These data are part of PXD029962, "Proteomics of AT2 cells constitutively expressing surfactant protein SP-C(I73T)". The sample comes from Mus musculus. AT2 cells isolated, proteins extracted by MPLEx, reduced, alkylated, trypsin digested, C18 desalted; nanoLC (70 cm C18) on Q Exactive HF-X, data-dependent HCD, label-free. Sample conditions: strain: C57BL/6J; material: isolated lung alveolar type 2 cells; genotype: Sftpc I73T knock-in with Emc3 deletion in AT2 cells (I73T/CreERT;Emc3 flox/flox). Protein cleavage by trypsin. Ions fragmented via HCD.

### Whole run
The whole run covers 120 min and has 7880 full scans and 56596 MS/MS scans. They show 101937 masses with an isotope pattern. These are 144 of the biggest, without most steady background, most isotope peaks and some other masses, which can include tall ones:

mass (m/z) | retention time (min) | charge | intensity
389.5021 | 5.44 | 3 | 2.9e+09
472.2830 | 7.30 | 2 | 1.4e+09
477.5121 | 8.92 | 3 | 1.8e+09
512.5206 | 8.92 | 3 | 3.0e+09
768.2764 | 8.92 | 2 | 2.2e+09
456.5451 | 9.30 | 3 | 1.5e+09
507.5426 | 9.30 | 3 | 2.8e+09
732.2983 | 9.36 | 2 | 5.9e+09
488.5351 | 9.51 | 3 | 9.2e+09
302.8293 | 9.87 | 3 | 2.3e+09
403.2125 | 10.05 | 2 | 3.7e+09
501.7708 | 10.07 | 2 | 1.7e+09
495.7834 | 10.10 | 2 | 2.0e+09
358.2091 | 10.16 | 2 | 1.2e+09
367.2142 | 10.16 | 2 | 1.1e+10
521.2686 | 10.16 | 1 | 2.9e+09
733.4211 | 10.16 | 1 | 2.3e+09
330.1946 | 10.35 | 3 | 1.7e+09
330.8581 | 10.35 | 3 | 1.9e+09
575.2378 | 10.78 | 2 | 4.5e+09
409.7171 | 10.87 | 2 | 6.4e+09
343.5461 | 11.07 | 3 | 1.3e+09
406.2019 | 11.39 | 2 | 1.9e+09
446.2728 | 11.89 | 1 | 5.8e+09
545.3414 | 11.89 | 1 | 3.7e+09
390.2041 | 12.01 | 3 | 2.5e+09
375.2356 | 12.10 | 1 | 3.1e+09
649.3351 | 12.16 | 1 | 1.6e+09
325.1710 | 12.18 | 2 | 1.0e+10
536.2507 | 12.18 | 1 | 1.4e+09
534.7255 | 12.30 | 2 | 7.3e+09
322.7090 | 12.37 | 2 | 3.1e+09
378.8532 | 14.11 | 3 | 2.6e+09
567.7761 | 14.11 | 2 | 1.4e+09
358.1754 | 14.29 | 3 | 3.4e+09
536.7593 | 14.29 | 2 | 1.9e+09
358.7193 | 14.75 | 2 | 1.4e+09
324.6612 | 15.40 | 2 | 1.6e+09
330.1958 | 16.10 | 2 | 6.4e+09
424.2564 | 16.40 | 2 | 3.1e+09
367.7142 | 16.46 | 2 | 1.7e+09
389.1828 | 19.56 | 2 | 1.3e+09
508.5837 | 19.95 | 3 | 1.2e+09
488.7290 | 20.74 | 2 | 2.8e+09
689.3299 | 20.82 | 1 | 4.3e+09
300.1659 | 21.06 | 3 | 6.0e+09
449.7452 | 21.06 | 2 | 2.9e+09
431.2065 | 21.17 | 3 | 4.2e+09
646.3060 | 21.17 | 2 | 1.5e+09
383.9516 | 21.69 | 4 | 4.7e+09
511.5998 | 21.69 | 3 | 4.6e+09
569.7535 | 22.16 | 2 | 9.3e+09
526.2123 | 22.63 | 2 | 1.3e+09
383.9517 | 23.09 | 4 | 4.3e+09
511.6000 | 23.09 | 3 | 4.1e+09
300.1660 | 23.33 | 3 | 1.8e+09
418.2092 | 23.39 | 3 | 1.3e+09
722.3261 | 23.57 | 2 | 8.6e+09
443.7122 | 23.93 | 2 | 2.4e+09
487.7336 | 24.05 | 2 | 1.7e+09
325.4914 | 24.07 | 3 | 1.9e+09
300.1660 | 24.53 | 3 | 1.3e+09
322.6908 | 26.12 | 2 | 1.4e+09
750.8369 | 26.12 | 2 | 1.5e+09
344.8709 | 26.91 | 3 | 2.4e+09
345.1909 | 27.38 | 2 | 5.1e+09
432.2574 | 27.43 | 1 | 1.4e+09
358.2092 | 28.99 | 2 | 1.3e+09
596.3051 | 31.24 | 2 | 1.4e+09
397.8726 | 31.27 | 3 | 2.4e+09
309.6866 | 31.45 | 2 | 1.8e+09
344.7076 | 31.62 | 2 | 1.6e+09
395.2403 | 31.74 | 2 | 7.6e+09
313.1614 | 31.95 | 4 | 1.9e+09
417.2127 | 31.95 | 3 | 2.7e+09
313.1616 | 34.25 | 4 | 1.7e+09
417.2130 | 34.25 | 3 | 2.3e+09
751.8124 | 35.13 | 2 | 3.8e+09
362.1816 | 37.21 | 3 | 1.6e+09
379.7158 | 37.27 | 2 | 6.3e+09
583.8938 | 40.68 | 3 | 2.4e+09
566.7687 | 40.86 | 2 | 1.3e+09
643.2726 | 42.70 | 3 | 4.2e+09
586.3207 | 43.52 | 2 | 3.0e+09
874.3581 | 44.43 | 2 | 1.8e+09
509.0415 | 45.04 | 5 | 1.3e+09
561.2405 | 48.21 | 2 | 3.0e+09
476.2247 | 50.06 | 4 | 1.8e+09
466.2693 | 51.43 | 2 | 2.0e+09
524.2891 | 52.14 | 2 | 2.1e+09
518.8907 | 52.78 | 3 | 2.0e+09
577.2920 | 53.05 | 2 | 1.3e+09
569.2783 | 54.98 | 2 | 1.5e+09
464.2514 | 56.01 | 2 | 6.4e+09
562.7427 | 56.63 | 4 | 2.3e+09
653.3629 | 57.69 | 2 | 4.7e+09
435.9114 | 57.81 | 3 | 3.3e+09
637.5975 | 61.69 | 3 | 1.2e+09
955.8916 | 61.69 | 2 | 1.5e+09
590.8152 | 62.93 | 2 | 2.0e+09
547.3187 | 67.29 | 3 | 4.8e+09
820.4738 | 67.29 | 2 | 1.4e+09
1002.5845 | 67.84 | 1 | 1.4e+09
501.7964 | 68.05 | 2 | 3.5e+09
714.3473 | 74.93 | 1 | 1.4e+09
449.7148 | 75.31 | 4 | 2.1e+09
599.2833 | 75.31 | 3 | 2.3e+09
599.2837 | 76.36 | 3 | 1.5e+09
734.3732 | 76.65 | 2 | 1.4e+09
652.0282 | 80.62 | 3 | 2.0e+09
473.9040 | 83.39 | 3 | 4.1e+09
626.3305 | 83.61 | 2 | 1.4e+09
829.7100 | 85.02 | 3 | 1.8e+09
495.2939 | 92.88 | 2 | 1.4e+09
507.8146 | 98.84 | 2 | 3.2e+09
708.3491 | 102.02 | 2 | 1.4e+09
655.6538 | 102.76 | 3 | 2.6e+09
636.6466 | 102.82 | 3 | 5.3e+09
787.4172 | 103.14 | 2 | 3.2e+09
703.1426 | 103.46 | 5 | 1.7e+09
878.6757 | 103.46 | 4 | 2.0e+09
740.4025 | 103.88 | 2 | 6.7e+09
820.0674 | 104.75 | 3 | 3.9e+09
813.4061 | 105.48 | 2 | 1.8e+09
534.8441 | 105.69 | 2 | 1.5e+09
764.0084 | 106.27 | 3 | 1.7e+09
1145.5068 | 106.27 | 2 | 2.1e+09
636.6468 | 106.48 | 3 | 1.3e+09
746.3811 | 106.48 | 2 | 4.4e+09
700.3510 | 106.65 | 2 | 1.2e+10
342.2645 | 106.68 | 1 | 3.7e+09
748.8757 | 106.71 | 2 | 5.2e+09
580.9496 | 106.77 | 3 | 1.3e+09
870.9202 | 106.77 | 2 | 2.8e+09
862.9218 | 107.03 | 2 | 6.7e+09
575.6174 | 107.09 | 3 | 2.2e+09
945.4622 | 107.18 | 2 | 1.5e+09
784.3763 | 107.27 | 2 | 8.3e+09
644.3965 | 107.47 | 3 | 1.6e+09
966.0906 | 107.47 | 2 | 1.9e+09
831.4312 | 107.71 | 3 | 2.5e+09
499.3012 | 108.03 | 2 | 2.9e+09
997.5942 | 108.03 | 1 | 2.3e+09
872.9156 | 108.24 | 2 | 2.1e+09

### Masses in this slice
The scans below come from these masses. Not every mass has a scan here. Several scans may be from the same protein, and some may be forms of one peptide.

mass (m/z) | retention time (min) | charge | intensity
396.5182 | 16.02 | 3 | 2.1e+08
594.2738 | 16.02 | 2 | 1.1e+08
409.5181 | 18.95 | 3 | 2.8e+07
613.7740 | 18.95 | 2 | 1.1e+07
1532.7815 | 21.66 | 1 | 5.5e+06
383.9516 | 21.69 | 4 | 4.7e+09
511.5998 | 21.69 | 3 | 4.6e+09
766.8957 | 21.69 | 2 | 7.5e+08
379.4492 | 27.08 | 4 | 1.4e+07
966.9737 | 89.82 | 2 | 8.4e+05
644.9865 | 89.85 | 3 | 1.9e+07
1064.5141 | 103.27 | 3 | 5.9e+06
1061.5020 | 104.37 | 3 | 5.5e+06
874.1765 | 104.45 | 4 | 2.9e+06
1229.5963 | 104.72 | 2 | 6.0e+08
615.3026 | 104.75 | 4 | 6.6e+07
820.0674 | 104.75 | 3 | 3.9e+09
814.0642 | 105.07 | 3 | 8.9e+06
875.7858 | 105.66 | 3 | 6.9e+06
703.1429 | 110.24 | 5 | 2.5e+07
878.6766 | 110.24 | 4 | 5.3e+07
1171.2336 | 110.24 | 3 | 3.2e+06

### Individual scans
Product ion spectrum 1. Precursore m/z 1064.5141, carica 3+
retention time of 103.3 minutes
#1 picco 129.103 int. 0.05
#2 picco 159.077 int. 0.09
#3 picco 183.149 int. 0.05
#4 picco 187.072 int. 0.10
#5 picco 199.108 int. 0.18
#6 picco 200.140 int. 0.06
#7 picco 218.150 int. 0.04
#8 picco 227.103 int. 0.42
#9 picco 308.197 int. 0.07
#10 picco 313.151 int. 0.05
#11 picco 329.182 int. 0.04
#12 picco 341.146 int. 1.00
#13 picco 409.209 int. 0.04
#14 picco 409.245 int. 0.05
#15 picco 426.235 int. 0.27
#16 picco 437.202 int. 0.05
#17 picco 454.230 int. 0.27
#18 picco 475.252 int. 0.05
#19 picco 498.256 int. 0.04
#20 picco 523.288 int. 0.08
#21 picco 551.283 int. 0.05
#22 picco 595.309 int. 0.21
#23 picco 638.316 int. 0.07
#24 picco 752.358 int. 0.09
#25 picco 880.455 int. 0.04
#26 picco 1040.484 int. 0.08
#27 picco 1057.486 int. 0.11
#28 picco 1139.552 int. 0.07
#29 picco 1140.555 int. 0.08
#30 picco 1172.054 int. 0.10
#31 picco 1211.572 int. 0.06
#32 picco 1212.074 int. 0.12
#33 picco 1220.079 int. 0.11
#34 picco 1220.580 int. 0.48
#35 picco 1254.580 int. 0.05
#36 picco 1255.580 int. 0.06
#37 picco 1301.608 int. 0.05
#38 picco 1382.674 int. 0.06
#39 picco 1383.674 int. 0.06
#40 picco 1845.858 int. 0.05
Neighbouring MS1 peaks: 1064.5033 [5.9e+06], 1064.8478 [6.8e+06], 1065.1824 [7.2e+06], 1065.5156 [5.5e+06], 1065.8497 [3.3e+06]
What each peak is: 129.103 y_1-H2O, 159.077 a_2, 187.072 b_2, 200.140 y_2-H2O, 218.150 y_2, 308.197 internal LPP, 329.182 y_3-H2O, 341.146 internal PEN, 409.245 internal PPLT, 454.230 internal IPEN, 475.252 y_4, 498.256 internal PLTAD, 551.283 internal PENLP, 595.309 internal PPLTAD, 638.316 y_5, 752.358 y_6, 880.455 y_7, 1040.484 y_8, 1057.486 y_18-H2O^2, 1139.552 y_9, 1140.555 y_9 M+1, 1212.074 b_22-NH3^2, 1220.079 y_21^2, 1220.580 b_22^2, 1254.580 y_10, 1255.580 y_10 M+1, 1382.674 y_11, 1383.674 y_11 M+1
Suggested sequence: DAIPENLPPLTADFAEDKDVC(+57.02)KNYQEAK
Confidence: 0.90
Lower-ranked matches: none found
Source protein: Albumin (ALB, P02769, Bos taurus), a common contaminant

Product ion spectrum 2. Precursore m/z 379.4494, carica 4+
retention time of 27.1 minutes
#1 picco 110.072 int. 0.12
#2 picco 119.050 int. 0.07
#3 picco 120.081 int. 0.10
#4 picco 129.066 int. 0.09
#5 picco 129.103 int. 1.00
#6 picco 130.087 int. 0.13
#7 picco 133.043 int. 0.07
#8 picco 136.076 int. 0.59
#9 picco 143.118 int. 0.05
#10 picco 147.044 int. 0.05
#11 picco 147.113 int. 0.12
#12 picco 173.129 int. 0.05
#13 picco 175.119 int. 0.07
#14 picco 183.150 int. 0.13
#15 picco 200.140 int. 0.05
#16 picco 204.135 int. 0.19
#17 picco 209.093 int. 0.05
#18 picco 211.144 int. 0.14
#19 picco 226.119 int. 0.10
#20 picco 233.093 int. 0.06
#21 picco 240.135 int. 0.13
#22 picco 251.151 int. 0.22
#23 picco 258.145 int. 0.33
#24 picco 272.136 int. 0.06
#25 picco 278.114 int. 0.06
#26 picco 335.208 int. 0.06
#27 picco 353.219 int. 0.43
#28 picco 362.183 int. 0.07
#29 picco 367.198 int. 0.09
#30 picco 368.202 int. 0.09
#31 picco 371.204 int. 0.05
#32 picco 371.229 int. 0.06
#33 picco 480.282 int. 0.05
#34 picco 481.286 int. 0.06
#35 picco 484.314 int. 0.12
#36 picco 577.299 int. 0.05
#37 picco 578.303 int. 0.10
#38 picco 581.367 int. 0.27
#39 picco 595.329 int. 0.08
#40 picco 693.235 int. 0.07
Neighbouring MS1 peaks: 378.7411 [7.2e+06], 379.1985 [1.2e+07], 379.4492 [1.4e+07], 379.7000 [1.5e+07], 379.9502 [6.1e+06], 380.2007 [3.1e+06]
What each peak is: 129.103 y_1-H2O, 130.087 y_1-NH3, 133.043 immonium C(cam), 147.113 y_1, 240.135 y_2-H2O, 258.145 y_2, 353.219 b_3-H2O, 371.229 b_3, 484.314 y_4, 581.367 y_5
Suggested sequence: LKEC(+57.02)C(+57.02)DKPLLE(-18.01)K
Confidence: 0.40
Lower-ranked matches: none found
Source protein: Albumin (ALB, P02769, Bos taurus), a common contaminant, if the peptide is right

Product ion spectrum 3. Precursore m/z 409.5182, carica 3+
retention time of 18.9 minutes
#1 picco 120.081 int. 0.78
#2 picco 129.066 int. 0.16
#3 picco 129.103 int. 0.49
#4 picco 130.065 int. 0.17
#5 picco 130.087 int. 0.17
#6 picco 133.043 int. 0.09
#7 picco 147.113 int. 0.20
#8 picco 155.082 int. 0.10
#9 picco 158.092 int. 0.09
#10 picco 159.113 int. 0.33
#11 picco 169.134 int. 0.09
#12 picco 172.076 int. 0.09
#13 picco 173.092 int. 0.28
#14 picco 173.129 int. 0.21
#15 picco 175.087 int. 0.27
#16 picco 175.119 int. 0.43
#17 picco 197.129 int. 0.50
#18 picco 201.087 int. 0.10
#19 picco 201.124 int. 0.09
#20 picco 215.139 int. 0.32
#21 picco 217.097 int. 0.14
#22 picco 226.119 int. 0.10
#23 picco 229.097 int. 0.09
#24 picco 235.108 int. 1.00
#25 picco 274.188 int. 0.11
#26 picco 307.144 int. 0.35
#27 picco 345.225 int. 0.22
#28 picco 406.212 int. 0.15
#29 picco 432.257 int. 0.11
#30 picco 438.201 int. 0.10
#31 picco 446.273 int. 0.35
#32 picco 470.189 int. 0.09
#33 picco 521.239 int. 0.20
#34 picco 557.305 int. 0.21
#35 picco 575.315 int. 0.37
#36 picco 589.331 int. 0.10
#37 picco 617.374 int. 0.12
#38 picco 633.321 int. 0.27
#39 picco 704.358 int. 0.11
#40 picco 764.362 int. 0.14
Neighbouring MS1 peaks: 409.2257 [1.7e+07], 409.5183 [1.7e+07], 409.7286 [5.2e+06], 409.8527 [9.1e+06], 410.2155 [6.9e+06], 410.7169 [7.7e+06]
What each peak is: 120.081 immonium F, 129.103 y_1-H2O, 130.087 y_1-NH3, 133.043 immonium C(cam), 147.113 y_1, 235.108 a_2, 307.144 y_2, 406.212 y_3, 438.201 y_7-H2O^2, 521.239 y_4, 764.362 y_6
Suggested sequence: DFAEDKDVC(+57.02)K
Confidence: 0.99
Lower-ranked matches: none found
Source protein: Albumin (ALB, P02769, Bos taurus), a common contaminant

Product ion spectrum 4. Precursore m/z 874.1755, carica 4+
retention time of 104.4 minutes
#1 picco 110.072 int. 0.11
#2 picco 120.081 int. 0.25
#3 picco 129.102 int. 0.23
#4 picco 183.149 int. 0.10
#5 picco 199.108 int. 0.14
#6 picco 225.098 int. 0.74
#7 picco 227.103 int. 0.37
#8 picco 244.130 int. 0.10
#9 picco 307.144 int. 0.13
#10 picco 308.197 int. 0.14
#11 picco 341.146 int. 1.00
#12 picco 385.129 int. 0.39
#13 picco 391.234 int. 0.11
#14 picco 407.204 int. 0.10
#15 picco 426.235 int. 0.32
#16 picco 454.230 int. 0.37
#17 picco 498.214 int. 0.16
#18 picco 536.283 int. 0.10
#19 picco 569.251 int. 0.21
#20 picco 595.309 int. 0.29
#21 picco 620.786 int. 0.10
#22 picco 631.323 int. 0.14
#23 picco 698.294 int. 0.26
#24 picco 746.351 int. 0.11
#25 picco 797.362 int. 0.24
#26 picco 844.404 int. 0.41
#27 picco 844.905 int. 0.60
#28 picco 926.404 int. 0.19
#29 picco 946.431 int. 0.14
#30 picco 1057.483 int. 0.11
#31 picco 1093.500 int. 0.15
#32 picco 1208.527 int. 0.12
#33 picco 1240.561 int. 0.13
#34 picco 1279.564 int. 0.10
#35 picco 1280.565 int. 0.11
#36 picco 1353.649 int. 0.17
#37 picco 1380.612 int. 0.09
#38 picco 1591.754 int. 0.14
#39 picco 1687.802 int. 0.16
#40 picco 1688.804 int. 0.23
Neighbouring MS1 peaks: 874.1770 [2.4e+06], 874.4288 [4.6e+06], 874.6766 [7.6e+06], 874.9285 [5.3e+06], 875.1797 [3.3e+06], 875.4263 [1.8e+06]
What each peak is: 110.072 immonium H, 120.081 immonium F, 129.102 y_1-H2O, 199.108 internal PE-CO, 225.098 b_2, 227.103 internal PE, 244.130 internal KD, 307.144 y_2, 308.197 internal LPP, 341.146 internal PEN, 385.129 b_3, 454.230 internal IPEN, 498.214 b_4, 569.251 b_5, 595.309 internal PPLTAD, 620.786 b_11^2, 631.323 y_5, 698.294 b_6, 746.351 y_6, 797.362 b_7, 844.404 y_15^2, 844.905 y_15^2 M+1, 926.404 b_8, 946.431 y_8, 1093.500 y_9, 1208.527 y_10, 1240.561 b_11, 1279.564 y_11, 1280.565 y_11 M+1, 1353.649 b_12, 1380.612 y_12, 1687.802 y_15, 1688.804 y_15 M+1
Suggested sequence: SHC(+57.02)IAEVEKDAIPENLPPLTADFAEDKD(-18.01)VC(+57.02)K
Confidence: 0.75
Lower-ranked matches: SHC(+57.02)IAEVEKDAIPENLPPLTADFAED(-18.01)KDVC(+57.02)K (confidence 0.10)
Source protein: Albumin (ALB, P02769, Bos taurus), a common contaminant

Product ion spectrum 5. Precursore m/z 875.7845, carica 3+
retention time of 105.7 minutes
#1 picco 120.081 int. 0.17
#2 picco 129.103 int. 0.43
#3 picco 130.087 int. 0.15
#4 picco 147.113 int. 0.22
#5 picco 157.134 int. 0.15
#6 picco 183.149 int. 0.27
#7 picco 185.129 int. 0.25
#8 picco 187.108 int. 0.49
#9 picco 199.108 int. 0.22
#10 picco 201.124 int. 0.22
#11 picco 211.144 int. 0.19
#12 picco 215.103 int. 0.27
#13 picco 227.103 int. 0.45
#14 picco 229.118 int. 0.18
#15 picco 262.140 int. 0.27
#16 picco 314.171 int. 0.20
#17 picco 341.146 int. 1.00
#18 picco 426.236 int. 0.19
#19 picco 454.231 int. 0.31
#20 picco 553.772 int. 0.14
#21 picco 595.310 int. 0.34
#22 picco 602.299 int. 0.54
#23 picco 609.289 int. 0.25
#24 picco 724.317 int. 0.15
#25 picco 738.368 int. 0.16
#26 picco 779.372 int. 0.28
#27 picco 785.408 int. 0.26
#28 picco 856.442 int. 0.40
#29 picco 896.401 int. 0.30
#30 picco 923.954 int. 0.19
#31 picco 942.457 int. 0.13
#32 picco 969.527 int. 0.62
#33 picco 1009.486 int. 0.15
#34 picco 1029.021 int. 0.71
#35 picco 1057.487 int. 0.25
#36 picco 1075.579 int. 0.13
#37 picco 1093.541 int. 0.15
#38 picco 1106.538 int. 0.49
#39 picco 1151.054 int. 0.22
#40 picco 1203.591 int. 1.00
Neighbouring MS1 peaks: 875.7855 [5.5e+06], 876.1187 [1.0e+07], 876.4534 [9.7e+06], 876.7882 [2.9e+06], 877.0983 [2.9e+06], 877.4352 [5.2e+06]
What each peak is: 120.081 immonium F, 129.103 y_1-H2O, 130.087 y_1-NH3, 147.113 y_1, 157.134 a_2, 183.149 internal IP-CO, 185.129 b_2, 199.108 internal PE-CO, 201.124 internal EV-CO, 211.144 internal IP, 227.103 internal PE, 229.118 internal EV, 262.140 y_2, 314.171 b_3, 341.146 internal PEN, 454.231 internal IPEN, 553.772 y_10^2, 595.310 internal PPLTAD, 602.299 y_11^2, 609.289 y_5, 724.317 y_6, 785.408 b_7, 856.442 b_8, 896.401 y_8, 969.527 b_9, 1009.486 y_9, 1106.538 y_10, 1203.591 y_11
Suggested sequence: IAEVEKDAIPENLPPLTADFAEDK
Confidence: 0.99
Lower-ranked matches: none found
Source protein: Albumin (ALB, P02769, Bos taurus), a common contaminant

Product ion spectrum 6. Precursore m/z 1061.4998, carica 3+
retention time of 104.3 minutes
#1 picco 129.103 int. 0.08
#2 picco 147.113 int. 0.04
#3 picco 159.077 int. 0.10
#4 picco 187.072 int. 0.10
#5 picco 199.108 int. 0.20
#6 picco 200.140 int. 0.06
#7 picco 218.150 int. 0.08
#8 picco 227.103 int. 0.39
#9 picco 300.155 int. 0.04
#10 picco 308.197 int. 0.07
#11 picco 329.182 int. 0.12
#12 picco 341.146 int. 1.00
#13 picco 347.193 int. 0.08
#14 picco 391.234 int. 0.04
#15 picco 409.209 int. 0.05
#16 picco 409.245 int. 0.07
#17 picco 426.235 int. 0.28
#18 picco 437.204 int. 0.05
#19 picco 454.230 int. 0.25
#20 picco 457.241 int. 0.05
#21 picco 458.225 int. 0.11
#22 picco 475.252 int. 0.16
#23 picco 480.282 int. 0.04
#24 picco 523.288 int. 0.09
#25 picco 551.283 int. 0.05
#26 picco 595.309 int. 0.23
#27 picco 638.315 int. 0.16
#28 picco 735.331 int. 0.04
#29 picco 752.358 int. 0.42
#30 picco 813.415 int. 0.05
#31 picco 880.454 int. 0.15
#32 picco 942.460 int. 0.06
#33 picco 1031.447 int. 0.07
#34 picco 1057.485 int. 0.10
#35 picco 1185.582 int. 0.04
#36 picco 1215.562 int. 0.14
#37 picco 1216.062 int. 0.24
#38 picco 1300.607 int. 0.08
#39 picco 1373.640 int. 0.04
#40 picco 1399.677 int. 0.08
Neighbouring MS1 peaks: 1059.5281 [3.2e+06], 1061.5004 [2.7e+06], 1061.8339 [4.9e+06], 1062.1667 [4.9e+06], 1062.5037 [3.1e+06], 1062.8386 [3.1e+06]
What each peak is: 129.103 y_1-H2O, 147.113 y_1, 159.077 a_2, 187.072 b_2, 200.140 y_2-H2O, 218.150 y_2, 300.155 b_3, 308.197 internal LPP, 329.182 y_3-H2O, 341.146 internal PEN, 347.193 y_3, 409.245 internal PPLT, 454.230 internal IPEN, 457.241 y_4-H2O, 458.225 y_4-NH3, 475.252 y_4, 480.282 internal PPLTA, 551.283 internal PENLP, 595.309 internal PPLTAD, 638.315 y_5, 735.331 y_6-NH3, 752.358 y_6, 880.454 y_7, 1031.447 y_8, 1215.562 y_21^2, 1216.062 b_22^2, 1373.640 y_11
Suggested sequence: DAIPENLPPLTADFAEDKDVC(+47.98)KNYQEAK
Confidence: 0.40
Lower-ranked matches: none found
Source protein: Albumin (ALB, P02769, Bos taurus), a common contaminant, if the peptide is right

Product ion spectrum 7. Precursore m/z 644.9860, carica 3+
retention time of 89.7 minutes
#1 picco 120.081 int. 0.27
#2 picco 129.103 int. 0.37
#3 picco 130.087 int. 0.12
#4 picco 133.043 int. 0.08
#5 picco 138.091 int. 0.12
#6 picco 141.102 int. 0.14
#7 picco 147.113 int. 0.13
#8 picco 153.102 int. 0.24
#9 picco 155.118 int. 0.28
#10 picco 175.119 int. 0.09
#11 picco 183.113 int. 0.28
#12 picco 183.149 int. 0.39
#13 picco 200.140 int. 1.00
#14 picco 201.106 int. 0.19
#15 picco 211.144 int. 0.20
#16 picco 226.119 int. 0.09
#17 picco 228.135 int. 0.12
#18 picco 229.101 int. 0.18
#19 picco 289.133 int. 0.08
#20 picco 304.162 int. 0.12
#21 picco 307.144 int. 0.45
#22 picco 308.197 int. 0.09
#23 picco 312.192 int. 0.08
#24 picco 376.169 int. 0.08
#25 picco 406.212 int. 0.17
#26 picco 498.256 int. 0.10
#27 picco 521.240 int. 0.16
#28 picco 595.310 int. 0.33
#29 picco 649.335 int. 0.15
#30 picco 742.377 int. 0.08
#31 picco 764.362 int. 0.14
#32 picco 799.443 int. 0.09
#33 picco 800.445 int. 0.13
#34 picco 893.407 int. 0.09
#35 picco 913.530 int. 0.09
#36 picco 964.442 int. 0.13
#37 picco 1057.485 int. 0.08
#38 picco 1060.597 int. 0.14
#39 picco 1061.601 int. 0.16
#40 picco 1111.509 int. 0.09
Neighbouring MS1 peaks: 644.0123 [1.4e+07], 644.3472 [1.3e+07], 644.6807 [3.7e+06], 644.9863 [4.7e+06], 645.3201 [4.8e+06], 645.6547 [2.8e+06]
Against scan 3, the neutral mass is about 706.40 Da heavier. The peaks in common include scan 3's y_1, y_2, y_3, y_4 and y_6.
What each peak is: 120.081 immonium F, 129.103 y_1-H2O, 130.087 y_1-NH3, 133.043 immonium C(cam), 147.113 y_1, 183.149 internal LP-CO, 200.140 a_2, 211.144 internal LP, 228.135 b_2, 289.133 y_2-H2O, 307.144 y_2, 308.197 internal LPP, 312.192 internal PLT, 406.212 y_3, 498.256 internal PLTAD, 521.240 y_4, 595.310 internal PPLTAD, 649.335 y_5, 764.362 y_6, 893.407 y_7, 964.442 y_8, 1111.509 y_9
Suggested sequence: NLPPLTADFAEDKDVC(+57.02)K
Confidence: 0.99
Lower-ranked matches: none found
Source protein: Albumin (ALB, P02769, Bos taurus), a common contaminant

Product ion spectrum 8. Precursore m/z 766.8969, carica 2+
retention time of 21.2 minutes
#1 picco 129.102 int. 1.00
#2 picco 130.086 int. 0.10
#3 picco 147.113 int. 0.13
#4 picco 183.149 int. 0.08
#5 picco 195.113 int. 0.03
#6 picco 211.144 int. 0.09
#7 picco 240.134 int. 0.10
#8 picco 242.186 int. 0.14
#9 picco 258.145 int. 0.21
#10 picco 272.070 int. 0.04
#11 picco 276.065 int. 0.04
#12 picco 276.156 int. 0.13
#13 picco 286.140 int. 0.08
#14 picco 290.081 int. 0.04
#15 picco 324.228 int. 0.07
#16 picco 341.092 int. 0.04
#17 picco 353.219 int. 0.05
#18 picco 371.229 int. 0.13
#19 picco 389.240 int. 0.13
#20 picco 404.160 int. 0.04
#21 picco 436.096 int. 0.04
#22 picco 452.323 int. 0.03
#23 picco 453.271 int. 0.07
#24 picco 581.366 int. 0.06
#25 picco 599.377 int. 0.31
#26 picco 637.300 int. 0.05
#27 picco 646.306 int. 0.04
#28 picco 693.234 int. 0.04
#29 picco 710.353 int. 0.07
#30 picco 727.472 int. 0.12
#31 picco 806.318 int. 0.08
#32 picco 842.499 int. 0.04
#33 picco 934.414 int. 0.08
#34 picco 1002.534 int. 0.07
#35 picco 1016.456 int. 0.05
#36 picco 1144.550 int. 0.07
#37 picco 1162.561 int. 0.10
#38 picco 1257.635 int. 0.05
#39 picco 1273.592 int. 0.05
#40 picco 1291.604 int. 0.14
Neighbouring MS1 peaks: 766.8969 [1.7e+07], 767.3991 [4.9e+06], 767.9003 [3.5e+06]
What each peak is: 129.102 y_1-H2O, 130.086 y_1-NH3, 147.113 y_1, 183.149 internal PL-CO, 211.144 internal PL, 242.186 b_2, 258.145 y_2-H2O, 272.070 internal EC(+57.02)-H2O, 276.065 internal C(+57.02)D, 276.156 y_2, 290.081 internal EC(+57.02), 324.228 internal PLL, 353.219 b_3-H2O, 371.229 b_3, 389.240 y_3, 404.160 internal C(+57.02)DK, 436.096 internal C(+57.02)C(+57.02)D, 452.323 internal KPLL, 453.271 internal PLLE, 581.366 y_5-H2O, 599.377 y_5, 637.300 y_10-H2O^2, 646.306 y_10^2, 710.353 y_11^2, 727.472 y_6, 806.318 b_6, 842.499 y_7, 934.414 b_7, 1002.534 y_8, 1144.550 b_9, 1162.561 y_9, 1257.635 b_10, 1273.592 y_10-H2O, 1291.604 y_10
Suggested sequence: LKEC(+57.02)C(+57.02)DKPLLEK
Confidence: 0.99
Lower-ranked matches: none found
Source protein: Albumin (ALB, P02769, Bos taurus), a common contaminant

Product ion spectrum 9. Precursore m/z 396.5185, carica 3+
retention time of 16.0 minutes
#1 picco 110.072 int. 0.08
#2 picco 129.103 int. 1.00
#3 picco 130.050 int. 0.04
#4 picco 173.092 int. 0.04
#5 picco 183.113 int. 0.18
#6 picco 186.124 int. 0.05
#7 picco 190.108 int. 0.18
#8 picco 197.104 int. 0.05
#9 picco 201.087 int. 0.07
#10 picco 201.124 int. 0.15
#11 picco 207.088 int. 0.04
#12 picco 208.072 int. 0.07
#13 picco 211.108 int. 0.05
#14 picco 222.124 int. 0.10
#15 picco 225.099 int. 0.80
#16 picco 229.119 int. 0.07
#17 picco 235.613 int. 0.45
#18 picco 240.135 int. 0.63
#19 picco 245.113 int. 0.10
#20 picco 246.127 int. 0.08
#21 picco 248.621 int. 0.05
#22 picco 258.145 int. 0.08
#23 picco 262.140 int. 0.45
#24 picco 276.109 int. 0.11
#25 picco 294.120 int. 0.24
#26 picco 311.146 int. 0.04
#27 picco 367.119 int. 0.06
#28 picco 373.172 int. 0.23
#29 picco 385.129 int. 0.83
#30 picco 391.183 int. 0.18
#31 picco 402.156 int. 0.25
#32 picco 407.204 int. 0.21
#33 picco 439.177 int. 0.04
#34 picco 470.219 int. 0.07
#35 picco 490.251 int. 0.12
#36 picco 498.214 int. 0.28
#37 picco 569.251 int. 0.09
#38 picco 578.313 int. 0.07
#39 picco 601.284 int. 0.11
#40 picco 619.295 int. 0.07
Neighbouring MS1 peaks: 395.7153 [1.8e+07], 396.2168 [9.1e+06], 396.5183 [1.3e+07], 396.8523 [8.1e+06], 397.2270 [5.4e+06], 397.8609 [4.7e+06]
What each peak is: 110.072 immonium H, 173.092 internal AE-CO, 197.104 a_2, 201.087 internal AE, 201.124 internal EV-CO, 207.088 b_2-H2O, 211.108 internal EV-H2O, 225.099 b_2, 229.119 internal EV, 240.135 internal EK-H2O, 245.113 y_2-NH3, 258.145 internal EK, 262.140 y_2, 367.119 b_3-H2O, 373.172 y_3-H2O, 385.129 b_3, 391.183 y_3, 470.219 a_4, 490.251 y_4, 498.214 b_4, 569.251 b_5, 601.284 y_5-H2O, 619.295 y_5
Suggested sequence: SHC(+57.02)IAEVEKD
Confidence: 0.99
Lower-ranked matches: none found
Source protein: Albumin (ALB, P02769, Bos taurus), a common contaminant

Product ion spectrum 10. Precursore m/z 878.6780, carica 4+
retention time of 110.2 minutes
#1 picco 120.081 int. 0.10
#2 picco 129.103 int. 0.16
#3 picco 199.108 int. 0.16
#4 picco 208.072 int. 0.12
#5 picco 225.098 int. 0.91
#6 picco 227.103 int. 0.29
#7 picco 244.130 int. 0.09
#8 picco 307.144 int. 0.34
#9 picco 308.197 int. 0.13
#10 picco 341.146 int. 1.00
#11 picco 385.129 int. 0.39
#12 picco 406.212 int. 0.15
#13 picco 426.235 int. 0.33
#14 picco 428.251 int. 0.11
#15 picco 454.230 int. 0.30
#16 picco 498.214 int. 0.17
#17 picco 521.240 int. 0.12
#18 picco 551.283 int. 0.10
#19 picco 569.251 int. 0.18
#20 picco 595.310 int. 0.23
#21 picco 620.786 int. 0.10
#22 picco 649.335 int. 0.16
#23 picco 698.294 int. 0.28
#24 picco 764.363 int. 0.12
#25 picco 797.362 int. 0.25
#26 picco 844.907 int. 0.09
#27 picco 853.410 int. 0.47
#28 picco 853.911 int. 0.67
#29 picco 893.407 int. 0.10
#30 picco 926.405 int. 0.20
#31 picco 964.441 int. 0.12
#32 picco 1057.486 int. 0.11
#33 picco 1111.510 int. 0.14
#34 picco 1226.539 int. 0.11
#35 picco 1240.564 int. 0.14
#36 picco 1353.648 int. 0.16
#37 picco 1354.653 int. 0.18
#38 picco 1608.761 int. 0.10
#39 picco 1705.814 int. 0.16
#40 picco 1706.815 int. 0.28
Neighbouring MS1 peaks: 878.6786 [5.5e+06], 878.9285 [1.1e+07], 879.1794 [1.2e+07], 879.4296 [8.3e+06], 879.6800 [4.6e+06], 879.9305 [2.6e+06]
Against scan 7, this peptide measures about 1578.75 Da heavier. The peaks in common include scan 7's y_2, y_3, y_4, y_5, y_6, y_7, y_8 and y_9.
What each peak is: 120.081 immonium F, 129.103 y_1-H2O, 199.108 internal PE-CO, 225.098 b_2, 227.103 internal PE, 244.130 internal KD, 307.144 y_2, 308.197 internal LPP, 341.146 internal PEN, 385.129 b_3, 406.212 y_3, 428.251 internal KDAI, 454.230 internal IPEN, 498.214 b_4, 521.240 y_4, 551.283 internal PENLP, 569.251 b_5, 595.310 internal PPLTAD, 620.786 b_11^2, 649.335 y_5, 698.294 b_6, 764.363 y_6, 797.362 b_7, 853.410 y_15^2, 853.911 y_15^2 M+1, 893.407 y_7, 926.405 b_8, 964.441 y_8, 1111.510 y_9, 1226.539 y_10, 1240.564 b_11, 1353.648 b_12, 1354.653 b_12 M+1, 1608.761 y_14, 1705.814 y_15, 1706.815 y_15 M+1
Suggested sequence: SHC(+57.02)IAEVEKDAIPENLPPLTADFAEDKDVC(+57.02)K
Confidence: 0.99
Lower-ranked matches: none found
Source protein: Albumin (ALB, P02769, Bos taurus), a common contaminant

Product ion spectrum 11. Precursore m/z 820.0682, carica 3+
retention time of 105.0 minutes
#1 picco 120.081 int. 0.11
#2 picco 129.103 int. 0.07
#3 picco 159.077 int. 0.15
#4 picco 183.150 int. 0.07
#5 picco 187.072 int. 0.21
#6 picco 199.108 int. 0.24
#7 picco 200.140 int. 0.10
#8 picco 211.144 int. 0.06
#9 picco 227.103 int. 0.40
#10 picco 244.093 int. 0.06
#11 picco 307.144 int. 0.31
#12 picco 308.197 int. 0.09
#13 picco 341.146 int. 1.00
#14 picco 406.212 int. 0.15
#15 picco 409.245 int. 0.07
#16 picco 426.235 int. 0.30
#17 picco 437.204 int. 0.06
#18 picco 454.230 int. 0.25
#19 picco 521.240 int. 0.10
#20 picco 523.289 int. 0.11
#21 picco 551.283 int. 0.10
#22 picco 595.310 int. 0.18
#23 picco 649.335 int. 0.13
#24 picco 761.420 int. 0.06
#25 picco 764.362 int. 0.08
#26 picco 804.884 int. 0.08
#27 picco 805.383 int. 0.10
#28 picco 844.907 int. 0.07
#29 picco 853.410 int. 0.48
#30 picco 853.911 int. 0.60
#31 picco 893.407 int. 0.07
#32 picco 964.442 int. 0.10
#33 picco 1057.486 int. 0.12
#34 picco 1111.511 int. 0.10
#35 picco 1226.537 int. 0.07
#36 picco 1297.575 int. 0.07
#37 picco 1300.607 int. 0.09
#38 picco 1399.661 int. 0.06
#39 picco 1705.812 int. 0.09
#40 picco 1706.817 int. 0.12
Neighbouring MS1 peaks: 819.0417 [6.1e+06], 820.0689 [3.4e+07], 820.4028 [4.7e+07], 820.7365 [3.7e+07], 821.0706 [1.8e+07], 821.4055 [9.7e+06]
Compared with scan 7, the neutral mass is about 525.25 Da heavier. Shared peaks include that scan's y_2, y_3, y_4, y_5, y_6, y_7, y_8 and y_9.
What each peak is: 120.081 immonium F, 129.103 y_1-H2O, 159.077 a_2, 187.072 b_2, 307.144 y_2, 308.197 internal LPP, 341.146 internal PEN, 406.212 y_3, 409.245 internal PPLT, 454.230 internal IPEN, 521.240 y_4, 551.283 internal PENLP, 595.310 internal PPLTAD, 649.335 y_5, 764.362 y_6, 804.884 y_14^2, 805.383 y_14^2 M+1, 853.410 y_15^2, 853.911 y_15^2 M+1, 893.407 y_7, 964.442 y_8, 1111.511 y_9, 1226.537 y_10, 1297.575 y_11, 1705.812 y_15, 1706.817 y_15 M+1
Suggested sequence: DAIPENLPPLTADFAEDKDVC(+57.02)K
Confidence: 0.99
Lower-ranked matches: none found
Source protein: Albumin (ALB, P02769, Bos taurus), a common contaminant

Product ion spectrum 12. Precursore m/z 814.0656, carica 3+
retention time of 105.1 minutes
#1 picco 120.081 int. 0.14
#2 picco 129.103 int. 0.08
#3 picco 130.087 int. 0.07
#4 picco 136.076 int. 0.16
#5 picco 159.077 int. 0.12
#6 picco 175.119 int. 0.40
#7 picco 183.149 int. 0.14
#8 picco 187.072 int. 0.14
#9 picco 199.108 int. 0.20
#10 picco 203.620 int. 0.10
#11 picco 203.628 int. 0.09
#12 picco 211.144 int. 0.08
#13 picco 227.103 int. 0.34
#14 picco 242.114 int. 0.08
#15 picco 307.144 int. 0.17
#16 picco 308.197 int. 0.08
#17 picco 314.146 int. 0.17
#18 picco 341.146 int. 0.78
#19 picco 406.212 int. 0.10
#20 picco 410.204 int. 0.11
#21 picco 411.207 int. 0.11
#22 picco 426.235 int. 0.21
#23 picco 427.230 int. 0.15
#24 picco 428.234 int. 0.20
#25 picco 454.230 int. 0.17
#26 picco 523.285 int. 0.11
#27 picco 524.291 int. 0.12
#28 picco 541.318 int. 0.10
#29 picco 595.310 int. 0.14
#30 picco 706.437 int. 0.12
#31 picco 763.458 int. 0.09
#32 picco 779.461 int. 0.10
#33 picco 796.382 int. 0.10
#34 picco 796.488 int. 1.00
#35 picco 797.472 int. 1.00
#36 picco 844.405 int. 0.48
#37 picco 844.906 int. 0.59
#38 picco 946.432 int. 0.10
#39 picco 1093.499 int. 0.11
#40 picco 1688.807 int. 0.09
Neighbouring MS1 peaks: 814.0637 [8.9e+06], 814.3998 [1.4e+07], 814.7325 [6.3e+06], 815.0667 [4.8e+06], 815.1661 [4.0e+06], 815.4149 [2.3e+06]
What each peak is: 120.081 immonium F, 129.103 y_1-H2O, 130.087 y_1-NH3, 159.077 a_2, 187.072 b_2, 307.144 y_2, 406.212 y_3, 844.405 y_15^2, 844.906 y_15^2 M+1, 946.432 y_8, 1093.499 y_9
Suggested sequence: DAIPENLPPLTADFAEDKD(-18.01)VC(+57.02)K
Confidence: 0.15
Lower-ranked matches: DAIPENLPPLTADFAED(-18.01)KDVC(+57.02)K (confidence 0.15); DAIPENLPPLTADFAE(-18.01)DKDVC(+57.02)K (confidence 0.10)
Source protein: Albumin (ALB, P02769, Bos taurus), a common contaminant, if the peptide is right

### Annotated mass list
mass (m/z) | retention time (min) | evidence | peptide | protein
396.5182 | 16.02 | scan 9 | SHC(+57.02)IAEVEKD | ALB of Bos taurus, a contaminant
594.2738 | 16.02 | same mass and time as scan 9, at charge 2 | SHC(+57.02)IAEVEKD | ALB of Bos taurus, a contaminant
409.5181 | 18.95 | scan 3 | DFAEDKDVC(+57.02)K | ALB of Bos taurus, a contaminant
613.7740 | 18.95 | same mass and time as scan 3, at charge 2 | DFAEDKDVC(+57.02)K | ALB of Bos taurus, a contaminant
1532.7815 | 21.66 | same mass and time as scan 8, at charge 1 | LKEC(+57.02)C(+57.02)DKPLLEK | ALB of Bos taurus, a contaminant
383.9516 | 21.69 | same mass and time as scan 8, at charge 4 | LKEC(+57.02)C(+57.02)DKPLLEK | ALB of Bos taurus, a contaminant
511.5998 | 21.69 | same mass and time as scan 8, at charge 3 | LKEC(+57.02)C(+57.02)DKPLLEK | ALB of Bos taurus, a contaminant
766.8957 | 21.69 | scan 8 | LKEC(+57.02)C(+57.02)DKPLLEK | ALB of Bos taurus, a contaminant
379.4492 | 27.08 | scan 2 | LKEC(+57.02)C(+57.02)DKPLLE(-18.01)K (only a guess) | ALB of Bos taurus, a contaminant, if the peptide is right
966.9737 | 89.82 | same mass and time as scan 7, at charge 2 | NLPPLTADFAEDKDVC(+57.02)K | ALB of Bos taurus, a contaminant
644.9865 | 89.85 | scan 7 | NLPPLTADFAEDKDVC(+57.02)K | ALB of Bos taurus, a contaminant
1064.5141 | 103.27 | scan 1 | DAIPENLPPLTADFAEDKDVC(+57.02)KNYQEAK | ALB of Bos taurus, a contaminant
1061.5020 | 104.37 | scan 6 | DAIPENLPPLTADFAEDKDVC(+47.98)KNYQEAK (only a guess) | ALB of Bos taurus, a contaminant, if the peptide is right
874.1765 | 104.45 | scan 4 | SHC(+57.02)IAEVEKDAIPENLPPLTADFAEDKD(-18.01)VC(+57.02)K (site uncertain) | ALB of Bos taurus, a contaminant
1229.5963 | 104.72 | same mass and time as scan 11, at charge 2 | DAIPENLPPLTADFAEDKDVC(+57.02)K | ALB of Bos taurus, a contaminant
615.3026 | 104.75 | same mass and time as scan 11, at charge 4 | DAIPENLPPLTADFAEDKDVC(+57.02)K | ALB of Bos taurus, a contaminant
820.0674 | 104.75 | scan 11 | DAIPENLPPLTADFAEDKDVC(+57.02)K | ALB of Bos taurus, a contaminant
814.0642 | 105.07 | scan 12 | DAIPENLPPLTADFAEDKD(-18.01)VC(+57.02)K (only a guess) | ALB of Bos taurus, a contaminant, if the peptide is right
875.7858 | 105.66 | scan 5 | IAEVEKDAIPENLPPLTADFAEDK | ALB of Bos taurus, a contaminant
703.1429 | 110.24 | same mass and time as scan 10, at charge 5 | SHC(+57.02)IAEVEKDAIPENLPPLTADFAEDKDVC(+57.02)K | ALB of Bos taurus, a contaminant
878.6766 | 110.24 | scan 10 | SHC(+57.02)IAEVEKDAIPENLPPLTADFAEDKDVC(+57.02)K | ALB of Bos taurus, a contaminant
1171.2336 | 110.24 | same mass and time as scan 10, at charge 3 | SHC(+57.02)IAEVEKDAIPENLPPLTADFAEDKDVC(+57.02)K | ALB of Bos taurus, a contaminant

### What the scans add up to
- Scans 1, 3, 4, 5, 7, 8, 9, 10 and 11: 8 peptides of Albumin (ALB, P02769, Bos taurus), a common contaminant. These scans cover residues 298-346 of its 607 residues. Scans 2, 6 and 12 may belong here too.